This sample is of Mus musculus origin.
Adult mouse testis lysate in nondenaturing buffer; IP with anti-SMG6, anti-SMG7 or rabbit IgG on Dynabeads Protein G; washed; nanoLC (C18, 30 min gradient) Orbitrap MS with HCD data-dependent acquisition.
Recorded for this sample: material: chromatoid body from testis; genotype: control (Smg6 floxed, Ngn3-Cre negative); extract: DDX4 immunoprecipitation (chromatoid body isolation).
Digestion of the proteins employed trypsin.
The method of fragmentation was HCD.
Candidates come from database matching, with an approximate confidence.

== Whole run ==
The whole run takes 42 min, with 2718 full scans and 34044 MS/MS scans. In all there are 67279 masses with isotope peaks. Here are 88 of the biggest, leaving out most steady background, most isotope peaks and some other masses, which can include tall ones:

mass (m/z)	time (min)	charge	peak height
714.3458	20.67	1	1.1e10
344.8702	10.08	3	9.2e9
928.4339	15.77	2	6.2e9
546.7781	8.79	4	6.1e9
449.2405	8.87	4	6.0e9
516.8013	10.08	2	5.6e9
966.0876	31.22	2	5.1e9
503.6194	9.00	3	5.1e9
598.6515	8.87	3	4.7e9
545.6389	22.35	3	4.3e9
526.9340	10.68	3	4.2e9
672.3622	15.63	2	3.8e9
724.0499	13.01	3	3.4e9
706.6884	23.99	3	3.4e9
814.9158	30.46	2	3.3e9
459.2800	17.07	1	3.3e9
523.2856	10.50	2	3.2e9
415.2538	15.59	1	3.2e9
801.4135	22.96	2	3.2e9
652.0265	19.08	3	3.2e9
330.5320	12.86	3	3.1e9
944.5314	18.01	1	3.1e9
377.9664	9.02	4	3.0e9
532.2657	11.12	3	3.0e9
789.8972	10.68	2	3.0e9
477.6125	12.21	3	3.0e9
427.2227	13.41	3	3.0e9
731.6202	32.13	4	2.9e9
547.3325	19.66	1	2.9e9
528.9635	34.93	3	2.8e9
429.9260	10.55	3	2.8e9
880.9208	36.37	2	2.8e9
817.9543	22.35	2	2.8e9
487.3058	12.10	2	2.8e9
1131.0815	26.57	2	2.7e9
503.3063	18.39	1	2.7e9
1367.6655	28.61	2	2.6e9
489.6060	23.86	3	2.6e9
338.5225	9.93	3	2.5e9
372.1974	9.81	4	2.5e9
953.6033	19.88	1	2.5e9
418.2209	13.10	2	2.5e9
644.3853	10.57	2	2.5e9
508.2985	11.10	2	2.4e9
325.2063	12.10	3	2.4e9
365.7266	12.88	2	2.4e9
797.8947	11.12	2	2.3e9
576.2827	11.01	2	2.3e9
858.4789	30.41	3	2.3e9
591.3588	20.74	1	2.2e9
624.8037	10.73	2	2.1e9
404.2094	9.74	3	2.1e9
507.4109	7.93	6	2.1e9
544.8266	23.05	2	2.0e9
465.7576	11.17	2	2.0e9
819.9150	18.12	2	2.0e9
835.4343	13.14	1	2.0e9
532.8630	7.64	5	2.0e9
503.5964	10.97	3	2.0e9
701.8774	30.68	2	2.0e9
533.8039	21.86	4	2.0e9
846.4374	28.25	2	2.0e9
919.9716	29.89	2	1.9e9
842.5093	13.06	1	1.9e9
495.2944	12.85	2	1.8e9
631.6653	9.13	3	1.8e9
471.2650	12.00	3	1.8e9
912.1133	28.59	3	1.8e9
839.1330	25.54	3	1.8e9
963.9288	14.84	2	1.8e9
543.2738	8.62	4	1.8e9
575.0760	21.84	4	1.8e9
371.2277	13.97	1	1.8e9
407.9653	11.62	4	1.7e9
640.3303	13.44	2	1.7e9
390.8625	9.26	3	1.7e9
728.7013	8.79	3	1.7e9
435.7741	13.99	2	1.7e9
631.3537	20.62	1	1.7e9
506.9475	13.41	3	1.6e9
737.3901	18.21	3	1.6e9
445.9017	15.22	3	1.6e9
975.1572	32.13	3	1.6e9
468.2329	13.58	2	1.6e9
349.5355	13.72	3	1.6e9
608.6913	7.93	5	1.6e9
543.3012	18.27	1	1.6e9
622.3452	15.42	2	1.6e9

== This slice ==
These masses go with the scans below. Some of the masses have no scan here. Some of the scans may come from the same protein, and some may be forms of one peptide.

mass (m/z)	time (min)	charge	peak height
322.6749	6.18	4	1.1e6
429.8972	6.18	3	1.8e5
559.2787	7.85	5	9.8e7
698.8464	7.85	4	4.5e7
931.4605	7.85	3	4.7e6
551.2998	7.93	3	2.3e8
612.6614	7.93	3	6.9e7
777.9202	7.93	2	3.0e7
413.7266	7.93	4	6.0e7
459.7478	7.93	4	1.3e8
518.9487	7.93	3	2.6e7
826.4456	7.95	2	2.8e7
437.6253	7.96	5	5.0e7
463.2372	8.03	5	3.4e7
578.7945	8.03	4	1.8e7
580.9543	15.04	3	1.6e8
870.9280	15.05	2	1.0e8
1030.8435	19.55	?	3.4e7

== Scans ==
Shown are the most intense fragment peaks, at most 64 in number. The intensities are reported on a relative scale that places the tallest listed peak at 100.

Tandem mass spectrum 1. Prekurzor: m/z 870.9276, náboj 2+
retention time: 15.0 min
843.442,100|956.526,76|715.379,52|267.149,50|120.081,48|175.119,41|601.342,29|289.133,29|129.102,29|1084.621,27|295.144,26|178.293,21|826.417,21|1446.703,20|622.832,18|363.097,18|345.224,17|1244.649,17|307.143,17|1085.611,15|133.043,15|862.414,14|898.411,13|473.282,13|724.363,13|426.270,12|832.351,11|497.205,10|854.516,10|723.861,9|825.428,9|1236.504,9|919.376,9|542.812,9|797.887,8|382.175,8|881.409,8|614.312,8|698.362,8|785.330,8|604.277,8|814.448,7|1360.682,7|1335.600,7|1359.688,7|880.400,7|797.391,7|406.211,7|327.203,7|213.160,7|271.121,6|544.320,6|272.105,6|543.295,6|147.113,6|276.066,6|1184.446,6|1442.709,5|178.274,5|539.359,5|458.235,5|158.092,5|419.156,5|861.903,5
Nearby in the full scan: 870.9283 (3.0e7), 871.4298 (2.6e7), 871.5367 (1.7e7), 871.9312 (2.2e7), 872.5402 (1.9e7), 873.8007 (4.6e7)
Annotation: 175.12 (y1 +R), 345.22 (y3 +GI), 473.28 (y4 +Q), 544.32 (y5 +A), 601.34 (y6 +G), 715.38 (y7 +N), 843.44 (y8 +Q), 956.53 (y9 +I), 1084.62 (y10 +K), 542.81 (y10^2), 1244.65 (y11 +C(cam)), 622.83 (y11^2), 1359.69 (y12 +D), 1446.70 (y13 +S), 723.86 (y13^2), 797.39 (y14^2 +F), 295.14 (b2 +FF), 382.18 (b3 +S), 497.21 (b4 +D), 785.33 (b6 +C(cam)K), 898.41 (b7 +I), 158.09 (y1-17), 698.36 (y7-17), 826.42 (y8-17), 614.31 (y11-17^2), 880.40 (b7-18), 267.15 (a2), 862.41 (p-17^2), 276.07 (int DC(cam)), 289.13 (int C(cam)K), 363.10 (int SDC(cam)), 120.08 (F immonium), 133.04 (C(cam) immonium), 724.36 (y13^2 M+1), 797.89 (y14^2 M+1), 1360.68 (y12 M+1)
Likeliest peptide: FFSDC(cam)KIQNGAQGIR
Posterior probability: 99%

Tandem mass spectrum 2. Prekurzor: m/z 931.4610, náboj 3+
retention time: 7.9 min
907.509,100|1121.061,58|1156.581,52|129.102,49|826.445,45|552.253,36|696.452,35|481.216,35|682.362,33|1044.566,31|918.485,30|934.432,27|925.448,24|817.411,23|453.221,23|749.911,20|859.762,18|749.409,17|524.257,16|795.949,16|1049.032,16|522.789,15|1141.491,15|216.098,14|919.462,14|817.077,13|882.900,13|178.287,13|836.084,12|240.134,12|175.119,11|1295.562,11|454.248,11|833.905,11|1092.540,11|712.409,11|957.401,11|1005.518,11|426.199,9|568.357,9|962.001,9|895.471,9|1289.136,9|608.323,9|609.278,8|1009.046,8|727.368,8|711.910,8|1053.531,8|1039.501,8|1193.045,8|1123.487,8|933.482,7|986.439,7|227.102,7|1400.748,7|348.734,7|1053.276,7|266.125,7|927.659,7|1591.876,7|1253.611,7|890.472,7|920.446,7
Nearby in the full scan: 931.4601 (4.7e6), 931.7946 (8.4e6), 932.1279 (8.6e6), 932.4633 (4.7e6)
Annotation: 175.12 (y1 +R), 682.36 (y6), 907.51 (y8 +PK), 1044.57 (y9 +H), 522.79 (y9^2), 1400.75 (y12 +PMK), 749.41 (y13^2 +P), 826.45 (y15^2 +PG), 918.49 (y17^2 +PS), 962.00 (y18^2 +S), 1005.52 (y19^2 +S), 1049.03 (y20^2 +S), 1092.54 (y21^2 +S), 1121.06 (y22^2 +G), 1156.58 (y23^2 +A), 1253.61 (y25^2 +GH), 836.08 (y25^3), 1289.14 (y26^2 +A), 859.76 (y26^3), 216.10 (b2 +SQ), 481.22 (b5 +AGH), 552.25 (b6 +A), 609.28 (b7 +G), 957.40 (b11), 1141.49 (b13 +PS), 1295.56 (b15 +PG), 890.47 (y8-17), 1123.49 (b13-18), 934.43 (b20-18^2), 453.22 (a5), 524.26 (a6), 925.45 (p-18^3), 266.13 (int AGH), 454.25 (int PPMK), 608.32 (int PGPPMK), 749.91 (y13^2 M+1)
Likeliest peptide: SQAGHAGSSSSPSPGPPMKHPKPSVHSR
Posterior probability: 99%

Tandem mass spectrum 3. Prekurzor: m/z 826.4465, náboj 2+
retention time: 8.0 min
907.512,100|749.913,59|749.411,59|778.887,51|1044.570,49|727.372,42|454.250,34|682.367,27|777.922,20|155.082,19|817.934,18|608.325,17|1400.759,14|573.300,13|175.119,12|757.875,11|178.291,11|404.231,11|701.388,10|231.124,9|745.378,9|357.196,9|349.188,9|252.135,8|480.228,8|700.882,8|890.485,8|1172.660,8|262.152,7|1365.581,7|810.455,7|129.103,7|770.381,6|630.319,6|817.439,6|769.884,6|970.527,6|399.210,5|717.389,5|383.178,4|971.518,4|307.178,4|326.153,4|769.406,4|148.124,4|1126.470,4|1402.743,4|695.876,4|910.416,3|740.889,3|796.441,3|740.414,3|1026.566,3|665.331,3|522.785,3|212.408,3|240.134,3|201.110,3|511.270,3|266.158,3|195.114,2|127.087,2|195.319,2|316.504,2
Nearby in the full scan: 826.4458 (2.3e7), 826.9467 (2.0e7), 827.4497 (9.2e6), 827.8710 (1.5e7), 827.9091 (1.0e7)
Compared with scan 2, the neutral mass is about 1140.48 Da lighter. Recurring here: scan 2's y1, y6, y8, y9, y9^2, y12 and y13^2. Moved by the same mass: that scan's b15 to 155.08 (b2 here).
Annotation: 175.12 (y1 +R), 262.15 (y2 +S), 399.21 (y3 +H), 682.37 (y6 +PSV), 810.46 (y7 +K), 907.51 (y8 +P), 1044.57 (y9 +H), 522.79 (y9^2), 1172.66 (y10 +K), 1400.76 (y12 +PM), 700.88 (y12^2), 749.41 (y13^2 +P), 777.92 (y14^2 +G), 155.08 (b2 +PG), 252.14 (b3 +P), 349.19 (b4 +P), 480.23 (b5 +M), 608.33 (b6 +K), 745.38 (b7 +H), 970.53 (b9 +PK), 695.88 (b13^2), 665.33 (y6-17), 890.49 (y8-17), 1026.57 (y9-18), 769.41 (y14-17^2), 727.37 (b7-18), 127.09 (a2), 717.39 (a7), 817.44 (p-18^2), 817.93 (p-17^2), 195.11 (int PP), 326.15 (int PPM), 357.20 (int PMK), 383.18 (int GPPM), 454.25 (int PPMK), 701.39 (y12^2 M+1), 749.91 (y13^2 M+1)
Likeliest peptide: PGPPMKHPKPSVHSR
Posterior probability: 99%

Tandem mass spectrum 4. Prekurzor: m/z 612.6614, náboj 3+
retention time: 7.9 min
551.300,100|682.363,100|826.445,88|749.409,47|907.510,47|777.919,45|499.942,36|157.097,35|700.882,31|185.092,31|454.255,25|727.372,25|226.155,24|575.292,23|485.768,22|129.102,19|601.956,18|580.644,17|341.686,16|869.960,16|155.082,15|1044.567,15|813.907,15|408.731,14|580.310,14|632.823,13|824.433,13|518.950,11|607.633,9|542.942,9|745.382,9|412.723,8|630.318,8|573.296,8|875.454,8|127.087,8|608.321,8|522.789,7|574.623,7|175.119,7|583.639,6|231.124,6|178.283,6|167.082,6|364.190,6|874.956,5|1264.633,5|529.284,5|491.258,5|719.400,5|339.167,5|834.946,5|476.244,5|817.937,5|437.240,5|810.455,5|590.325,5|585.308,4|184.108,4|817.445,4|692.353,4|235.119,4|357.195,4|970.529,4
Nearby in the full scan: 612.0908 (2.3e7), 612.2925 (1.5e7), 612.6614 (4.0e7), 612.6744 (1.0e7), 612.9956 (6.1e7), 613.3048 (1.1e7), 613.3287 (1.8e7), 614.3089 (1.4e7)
Relative to scan 3, this peptide measures about 184.08 Da heavier. The two peak together, so the shorter may have broken off the longer in the ion source. Shared peaks include scan 3's y6, y7, y8, y9, y9^2, y12^2, y13^2 and y14^2. Moved by the same mass: that scan's b2 to 339.17 (b4 here).
Annotation: 175.12 (y1 +R), 585.31 (y5), 682.36 (y6 +P), 341.69 (y6^2), 810.46 (y7 +K), 907.51 (y8 +P), 454.26 (y8^2), 1044.57 (y9 +H), 522.79 (y9^2), 700.88 (y12^2 +PMK), 749.41 (y13^2 +P), 777.92 (y14^2 +G), 518.95 (y14^3), 826.45 (y15^2 +P), 551.30 (y15^3), 869.96 (y16^2 +S), 580.31 (y16^3), 185.09 (b2 +PS), 339.17 (b4 +PG), 817.45 (y15-18^2), 817.94 (y15-17^2), 167.08 (b2-18), 157.10 (a2), 127.09 (int PG-28), 155.08 (int PG), 226.16 (int PK), 235.12 (int HP), 357.20 (int PMK), 608.32 (int PGPPMK), 719.40 (int PMKHPK), 580.64 (y16^3 M+1)
Likeliest peptide: PSPGPPMKHPKPSVHSR
Posterior probability: 99%

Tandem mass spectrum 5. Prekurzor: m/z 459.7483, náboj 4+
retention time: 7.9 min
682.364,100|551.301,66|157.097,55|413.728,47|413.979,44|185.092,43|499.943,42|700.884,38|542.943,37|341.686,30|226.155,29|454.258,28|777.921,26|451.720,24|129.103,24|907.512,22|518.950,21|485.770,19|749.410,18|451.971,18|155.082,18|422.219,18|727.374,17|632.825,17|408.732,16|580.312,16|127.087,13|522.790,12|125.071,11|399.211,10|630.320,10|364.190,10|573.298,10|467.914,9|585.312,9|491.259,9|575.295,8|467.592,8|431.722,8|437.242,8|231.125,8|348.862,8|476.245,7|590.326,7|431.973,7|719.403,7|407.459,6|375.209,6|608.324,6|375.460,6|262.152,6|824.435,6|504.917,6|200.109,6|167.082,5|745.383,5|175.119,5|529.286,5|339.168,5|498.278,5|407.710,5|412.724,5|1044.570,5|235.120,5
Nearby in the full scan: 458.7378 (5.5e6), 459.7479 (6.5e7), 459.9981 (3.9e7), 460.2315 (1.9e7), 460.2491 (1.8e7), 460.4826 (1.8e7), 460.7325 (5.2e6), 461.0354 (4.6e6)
The same neutral mass as scan 4, in a different charge state and at about the same time. Recurring here: that scan's y9, y9^2, y12^2, y13^2, y14^2, y14^3, y15^3 and y16^3.
Annotation: 175.12 (y1 +R), 262.15 (y2 +S), 399.21 (y3 +H), 200.11 (y3^2), 498.28 (y4 +V), 585.31 (y5 +S), 682.36 (y6 +P), 341.69 (y6^2), 907.51 (y8 +PK), 454.26 (y8^2), 1044.57 (y9 +H), 522.79 (y9^2), 348.86 (y9^3), 700.88 (y12^2 +PMK), 467.59 (y12^3), 749.41 (y13^2 +P), 499.94 (y13^3), 777.92 (y14^2 +G), 518.95 (y14^3), 551.30 (y15^3 +P), 413.73 (y15^4), 580.31 (y16^3 +S), 185.09 (b2 +PS), 339.17 (b4 +PG), 167.08 (b2-18), 157.10 (a2), 127.09 (int PG-28), 155.08 (int PG), 226.16 (int PK), 235.12 (int HP), 608.32 (int PGPPMK), 719.40 (int PMKHPK), 413.98 (y15^4 M+1)
Likeliest peptide: PSPGPPMKHPKPSVHSR
Posterior probability: 99%

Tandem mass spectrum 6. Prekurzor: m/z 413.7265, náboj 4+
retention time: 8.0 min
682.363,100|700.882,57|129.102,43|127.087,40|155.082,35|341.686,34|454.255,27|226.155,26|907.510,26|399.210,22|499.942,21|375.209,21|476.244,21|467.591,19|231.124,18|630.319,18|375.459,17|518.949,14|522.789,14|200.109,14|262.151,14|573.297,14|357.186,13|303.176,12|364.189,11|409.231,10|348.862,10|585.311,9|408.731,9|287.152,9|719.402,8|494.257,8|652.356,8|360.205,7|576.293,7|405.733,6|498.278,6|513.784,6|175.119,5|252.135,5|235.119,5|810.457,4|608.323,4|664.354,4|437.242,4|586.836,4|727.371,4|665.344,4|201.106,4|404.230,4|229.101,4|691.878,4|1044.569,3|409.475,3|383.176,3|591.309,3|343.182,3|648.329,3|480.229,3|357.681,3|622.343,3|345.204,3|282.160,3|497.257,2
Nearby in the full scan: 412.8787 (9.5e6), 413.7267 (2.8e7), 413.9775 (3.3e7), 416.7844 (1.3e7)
Same neutral mass as scan 3, in a different charge state and at about the same time. Recurring here: scan 3's y2, y3, y6, y7, y8, y9, y9^2 and y12^2.
Annotation: 175.12 (y1 +R), 262.15 (y2 +S), 399.21 (y3 +H), 200.11 (y3^2), 498.28 (y4 +V), 585.31 (y5 +S), 682.36 (y6 +P), 341.69 (y6^2), 810.46 (y7 +K), 405.73 (y7^2), 907.51 (y8 +P), 454.26 (y8^2), 303.18 (y8^3), 1044.57 (y9 +H), 522.79 (y9^2), 348.86 (y9^3), 586.84 (y10^2 +K), 652.36 (y11^2 +M), 700.88 (y12^2 +P), 467.59 (y12^3), 499.94 (y13^3 +P), 375.21 (y13^4), 518.95 (y14^3 +G), 155.08 (b2 +PG), 252.14 (b3 +P), 480.23 (b5 +PM), 608.32 (b6 +K), 664.35 (y6-18), 665.34 (y6-17), 513.78 (y9-18^2), 691.88 (y12-18^2), 727.37 (b7-18), 364.19 (b7-18^2), 127.09 (a2), 409.48 (p-17^4), 201.11 (int PM-28), 226.16 (int PK), 229.10 (int PM), 235.12 (int HP), 383.18 (int GPPM), 494.26 (int PMKH), 591.31 (int PPMKH), 719.40 (int PMKHPK), 375.46 (y13^4 M+1)
Likeliest peptide: PGPPMKHPKPSVHSR
Posterior probability: 99%

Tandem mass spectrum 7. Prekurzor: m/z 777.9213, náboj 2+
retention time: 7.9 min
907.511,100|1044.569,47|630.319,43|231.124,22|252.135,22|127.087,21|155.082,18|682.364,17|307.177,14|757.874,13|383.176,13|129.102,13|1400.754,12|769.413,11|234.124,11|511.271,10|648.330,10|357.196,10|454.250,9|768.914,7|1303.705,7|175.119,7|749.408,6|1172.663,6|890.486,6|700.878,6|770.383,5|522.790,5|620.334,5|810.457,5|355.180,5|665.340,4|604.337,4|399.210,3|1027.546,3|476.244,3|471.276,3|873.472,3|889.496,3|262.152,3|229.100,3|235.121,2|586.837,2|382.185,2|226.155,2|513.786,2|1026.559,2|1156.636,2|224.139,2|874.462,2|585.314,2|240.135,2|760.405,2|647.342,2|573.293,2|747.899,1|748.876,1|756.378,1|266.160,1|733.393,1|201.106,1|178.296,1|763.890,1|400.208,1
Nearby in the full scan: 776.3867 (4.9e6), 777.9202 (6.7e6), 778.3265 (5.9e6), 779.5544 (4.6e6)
Against scan 6, the neutral mass is about 97.05 Da lighter. The two peak together, so the shorter may have broken off the longer in the ion source. Recurring here: scan 6's y5, y6, y7, y8, y9, y9^2, y10^2 and y12^2. Moved by the same mass: that scan's b3 to 155.08 (b2 here), b5 to 383.18 (b4 here), b6 to 511.27 (b5 here).
Annotation: 175.12 (y1 +R), 262.15 (y2 +S), 399.21 (y3 +H), 585.31 (y5 +SV), 682.36 (y6 +P), 810.46 (y7 +K), 907.51 (y8 +P), 1044.57 (y9 +H), 522.79 (y9^2), 1172.66 (y10 +K), 586.84 (y10^2), 1303.71 (y11 +M), 1400.75 (y12 +P), 700.88 (y12^2), 749.41 (y13^2 +P), 155.08 (b2 +GP), 252.14 (b3 +P), 383.18 (b4 +M), 511.27 (b5 +K), 648.33 (b6 +H), 873.47 (b8 +PK), 1156.64 (b11 +PSV), 647.34 (b12^2 +H), 382.19 (y3-17), 665.34 (y6-17), 889.50 (y8-18), 890.49 (y8-17), 1026.56 (y9-18), 1027.55 (y9-17), 513.79 (y9-18^2), 234.12 (b3-18), 630.32 (b6-18), 127.09 (a2), 224.14 (a3), 355.18 (a4), 620.33 (a6), 768.91 (p-18^2), 769.41 (p-17^2), 201.11 (int PM-28), 226.16 (int PK), 229.10 (int PM), 235.12 (int HP), 266.16 (int KH), 357.20 (int PMK), 454.25 (int PPMK)
Likeliest peptide: GPPMKHPKPSVHSR
Posterior probability: 99%

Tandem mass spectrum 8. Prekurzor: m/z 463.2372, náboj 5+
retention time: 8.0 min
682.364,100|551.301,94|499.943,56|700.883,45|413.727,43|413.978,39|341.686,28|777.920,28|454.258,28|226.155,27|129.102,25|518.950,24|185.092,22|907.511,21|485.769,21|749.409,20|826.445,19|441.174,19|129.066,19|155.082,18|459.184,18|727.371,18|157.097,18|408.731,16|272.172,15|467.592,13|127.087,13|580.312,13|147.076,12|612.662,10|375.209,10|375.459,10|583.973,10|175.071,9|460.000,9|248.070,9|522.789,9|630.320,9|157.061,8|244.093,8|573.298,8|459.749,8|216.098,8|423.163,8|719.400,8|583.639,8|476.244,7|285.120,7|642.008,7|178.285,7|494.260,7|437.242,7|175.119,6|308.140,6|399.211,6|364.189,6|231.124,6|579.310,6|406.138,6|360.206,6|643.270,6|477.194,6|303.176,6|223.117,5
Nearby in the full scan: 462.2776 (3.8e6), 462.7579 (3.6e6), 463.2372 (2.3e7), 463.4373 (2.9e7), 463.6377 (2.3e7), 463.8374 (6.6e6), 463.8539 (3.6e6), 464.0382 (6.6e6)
Compared with scan 5, this peptide measures about 476.19 Da heavier. Shared peaks include that scan's y12^2, y12^3, y13^2, y13^3, y14^2, y14^3, y15^3 and y16^3.
Annotation: 175.12 (y1 +R), 399.21 (y3 +HS), 682.36 (y6 +PSV), 341.69 (y6^2), 907.51 (y8 +PK), 454.26 (y8^2), 303.18 (y8^3), 522.79 (y9^2 +H), 700.88 (y12^2 +PMK), 467.59 (y12^3), 749.41 (y13^2 +P), 499.94 (y13^3), 777.92 (y14^2 +G), 518.95 (y14^3), 826.45 (y15^2 +P), 551.30 (y15^3), 580.31 (y16^3 +S), 612.66 (y17^3 +P), 129.07 (b2 +AG), 216.10 (b3 +S), 477.19 (b6 +SSS), 285.12 (b4-18), 459.18 (b6-18), 643.27 (b8-18), 127.09 (int PG-28), 147.08 (int SS-28), 155.08 (int PG), 157.06 (int SS-18), 157.10 (int SP-28), 175.07 (int SS), 185.09 (int SP), 226.16 (int PK), 719.40 (int PMKHPK)
Likeliest peptide: AGSSSSPSPGPPMKHPKPSVHSR
Posterior probability: 99%

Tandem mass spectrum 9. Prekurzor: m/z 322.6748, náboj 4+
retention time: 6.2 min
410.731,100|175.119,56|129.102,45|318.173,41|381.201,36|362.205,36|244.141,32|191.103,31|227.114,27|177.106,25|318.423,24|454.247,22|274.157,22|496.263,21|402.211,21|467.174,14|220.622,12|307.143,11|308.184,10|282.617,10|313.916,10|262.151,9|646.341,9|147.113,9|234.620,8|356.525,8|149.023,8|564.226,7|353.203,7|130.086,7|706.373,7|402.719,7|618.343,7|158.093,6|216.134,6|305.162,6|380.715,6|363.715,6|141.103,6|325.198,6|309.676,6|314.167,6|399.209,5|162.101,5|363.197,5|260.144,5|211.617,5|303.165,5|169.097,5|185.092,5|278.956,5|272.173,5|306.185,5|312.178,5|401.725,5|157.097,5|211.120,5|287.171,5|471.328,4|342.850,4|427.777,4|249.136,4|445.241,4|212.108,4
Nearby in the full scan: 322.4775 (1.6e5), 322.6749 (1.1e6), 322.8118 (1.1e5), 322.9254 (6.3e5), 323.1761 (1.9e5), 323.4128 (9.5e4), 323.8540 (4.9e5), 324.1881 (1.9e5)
Annotation: 175.12 (y1 +R), 312.18 (y2 +H), 399.21 (y3 +S), 496.26 (y4 +P), 362.21 (y6^2 +AR), 410.73 (y7^2 +P), 274.16 (y7^3), 454.25 (y8^2 +S), 303.17 (y8^3), 244.14 (b2 +SR), 381.20 (b3 +H), 191.10 (b3^2), 234.62 (b4^2 +S), 445.24 (b8^2), 158.09 (y1-17), 706.37 (y6-17), 401.73 (y7-18^2), 227.11 (b2-17), 353.20 (a3), 318.17 (p-18^4), 141.10 (int PA-28), 157.10 (int SP-28), 169.10 (int PA), 185.09 (int SP), 325.20 (int PAR), 646.34 (int PARPSH), 318.42 (p-18^4 M+1)
Likeliest peptide: SRHSPARPSHR
Posterior probability: 99%

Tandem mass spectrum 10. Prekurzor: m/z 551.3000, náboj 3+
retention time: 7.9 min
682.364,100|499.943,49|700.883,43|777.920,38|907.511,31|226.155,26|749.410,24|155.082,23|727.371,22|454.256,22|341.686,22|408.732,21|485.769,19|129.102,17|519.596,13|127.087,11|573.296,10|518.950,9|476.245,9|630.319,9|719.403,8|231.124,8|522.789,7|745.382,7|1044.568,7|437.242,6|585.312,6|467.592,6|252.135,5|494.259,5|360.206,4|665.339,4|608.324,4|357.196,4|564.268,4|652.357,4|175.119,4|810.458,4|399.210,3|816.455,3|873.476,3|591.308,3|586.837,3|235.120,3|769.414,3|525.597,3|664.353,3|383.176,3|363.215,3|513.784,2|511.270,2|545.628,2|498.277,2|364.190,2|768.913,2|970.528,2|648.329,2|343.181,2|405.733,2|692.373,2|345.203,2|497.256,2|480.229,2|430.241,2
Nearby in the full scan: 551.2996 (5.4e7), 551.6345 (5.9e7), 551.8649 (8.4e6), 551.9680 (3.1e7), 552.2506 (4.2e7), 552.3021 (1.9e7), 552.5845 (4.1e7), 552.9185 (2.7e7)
Same neutral mass as scan 3, at another charge and at about the same time. Recurring here: that scan's y6, y7, y8, y9, y9^2, y12^2, y13^2 and y14^2.
Annotation: 175.12 (y1 +R), 399.21 (y3 +HS), 498.28 (y4 +V), 585.31 (y5 +S), 682.36 (y6 +P), 341.69 (y6^2), 810.46 (y7 +K), 405.73 (y7^2), 907.51 (y8 +P), 454.26 (y8^2), 1044.57 (y9 +H), 522.79 (y9^2), 586.84 (y10^2 +K), 652.36 (y11^2 +M), 700.88 (y12^2 +P), 467.59 (y12^3), 749.41 (y13^2 +P), 499.94 (y13^3), 777.92 (y14^2 +G), 518.95 (y14^3), 155.08 (b2 +PG), 252.14 (b3 +P), 480.23 (b5 +PM), 608.32 (b6 +K), 745.38 (b7 +H), 970.53 (b9 +PK), 485.77 (b9^2), 664.35 (y6-18), 665.34 (y6-17), 513.78 (y9-18^2), 692.37 (y12-17^2), 768.91 (y14-18^2), 769.41 (y14-17^2), 727.37 (b7-18), 364.19 (b7-18^2), 127.09 (a2), 545.63 (p-17^3), 226.16 (int PK), 235.12 (int HP), 357.20 (int PMK), 363.22 (int KHP), 383.18 (int GPPM), 591.31 (int PPMKH), 719.40 (int PMKHPK)
Likeliest peptide: PGPPMKHPKPSVHSR
Posterior probability: 99%

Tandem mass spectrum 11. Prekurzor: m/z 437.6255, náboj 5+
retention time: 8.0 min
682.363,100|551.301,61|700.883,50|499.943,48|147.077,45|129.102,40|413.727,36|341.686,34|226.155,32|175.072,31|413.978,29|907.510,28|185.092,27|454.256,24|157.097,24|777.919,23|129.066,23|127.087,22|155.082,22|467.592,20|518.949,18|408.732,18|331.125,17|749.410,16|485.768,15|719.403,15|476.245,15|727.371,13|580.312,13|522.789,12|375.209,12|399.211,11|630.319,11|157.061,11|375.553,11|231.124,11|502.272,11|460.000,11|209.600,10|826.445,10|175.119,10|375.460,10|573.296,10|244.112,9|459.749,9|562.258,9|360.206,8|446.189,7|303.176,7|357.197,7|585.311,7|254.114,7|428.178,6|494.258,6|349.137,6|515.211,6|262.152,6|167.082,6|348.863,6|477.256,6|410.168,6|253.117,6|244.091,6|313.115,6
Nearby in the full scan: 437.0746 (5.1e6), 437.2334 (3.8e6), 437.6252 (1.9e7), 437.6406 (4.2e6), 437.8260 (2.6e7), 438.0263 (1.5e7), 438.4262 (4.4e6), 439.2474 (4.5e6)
Against scan 8, the neutral mass is about 128.06 Da lighter. Shared peaks include scan 8's y12^3, y13^2, y13^3, y14^2, y14^3, y15^2, y15^3 and y16^3. Shifted by that mass: that scan's b6 to 349.14 (b4 here).
Annotation: 175.12 (y1 +R), 262.15 (y2 +S), 399.21 (y3 +H), 585.31 (y5 +SV), 682.36 (y6 +P), 341.69 (y6^2), 907.51 (y8 +PK), 454.26 (y8^2), 303.18 (y8^3), 522.79 (y9^2 +H), 348.86 (y9^3), 700.88 (y12^2 +PMK), 467.59 (y12^3), 749.41 (y13^2 +P), 499.94 (y13^3), 777.92 (y14^2 +G), 518.95 (y14^3), 826.45 (y15^2 +P), 551.30 (y15^3), 580.31 (y16^3 +S), 175.07 (b2 +SS), 349.14 (b4 +SS), 446.19 (b5 +P), 157.06 (b2-18), 244.09 (b3-18), 331.13 (b4-18), 428.18 (b5-18), 515.21 (b6-18), 562.26 (b12-17^2), 147.08 (a2), 127.09 (int PG-28), 155.08 (int PG), 157.10 (int SP-28), 167.08 (int SP-18), 185.09 (int SP), 226.16 (int PK), 357.20 (int PMK), 494.26 (int PMKH), 719.40 (int PMKHPK)
Likeliest peptide: SSSSPSPGPPMKHPKPSVHSR
Posterior probability: 99%

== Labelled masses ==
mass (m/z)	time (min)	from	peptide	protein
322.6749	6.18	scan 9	SRHSPARPSHR	Tnp2
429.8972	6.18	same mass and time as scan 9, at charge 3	SRHSPARPSHR	Tnp2
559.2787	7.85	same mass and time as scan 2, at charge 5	SQAGHAGSSSSPSPGPPMKHPKPSVHSR	Tnp2
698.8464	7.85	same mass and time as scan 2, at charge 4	SQAGHAGSSSSPSPGPPMKHPKPSVHSR	Tnp2
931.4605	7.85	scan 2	SQAGHAGSSSSPSPGPPMKHPKPSVHSR	Tnp2
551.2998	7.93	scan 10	PGPPMKHPKPSVHSR	Tnp2
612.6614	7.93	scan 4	PSPGPPMKHPKPSVHSR	Tnp2
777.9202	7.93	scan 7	GPPMKHPKPSVHSR	Tnp2
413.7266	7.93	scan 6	PGPPMKHPKPSVHSR	Tnp2
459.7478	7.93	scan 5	PSPGPPMKHPKPSVHSR	Tnp2
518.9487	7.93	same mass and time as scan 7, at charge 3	GPPMKHPKPSVHSR	Tnp2
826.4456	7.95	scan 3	PGPPMKHPKPSVHSR	Tnp2
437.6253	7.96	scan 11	SSSSPSPGPPMKHPKPSVHSR	Tnp2
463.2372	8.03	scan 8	AGSSSSPSPGPPMKHPKPSVHSR	Tnp2
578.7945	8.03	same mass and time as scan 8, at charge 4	AGSSSSPSPGPPMKHPKPSVHSR	Tnp2
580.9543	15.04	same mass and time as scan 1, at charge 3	FFSDC(cam)KIQNGAQGIR	Hnrnph1
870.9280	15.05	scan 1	FFSDC(cam)KIQNGAQGIR	Hnrnph1
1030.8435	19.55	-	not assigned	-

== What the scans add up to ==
- Scans 2, 3, 4, 5, 6, 7, 8, 9, 10 and 11: 7 peptides of Nuclear transition protein 2 (Tnp2, P11378). These scans cover residues 42-78 of its 117 residues.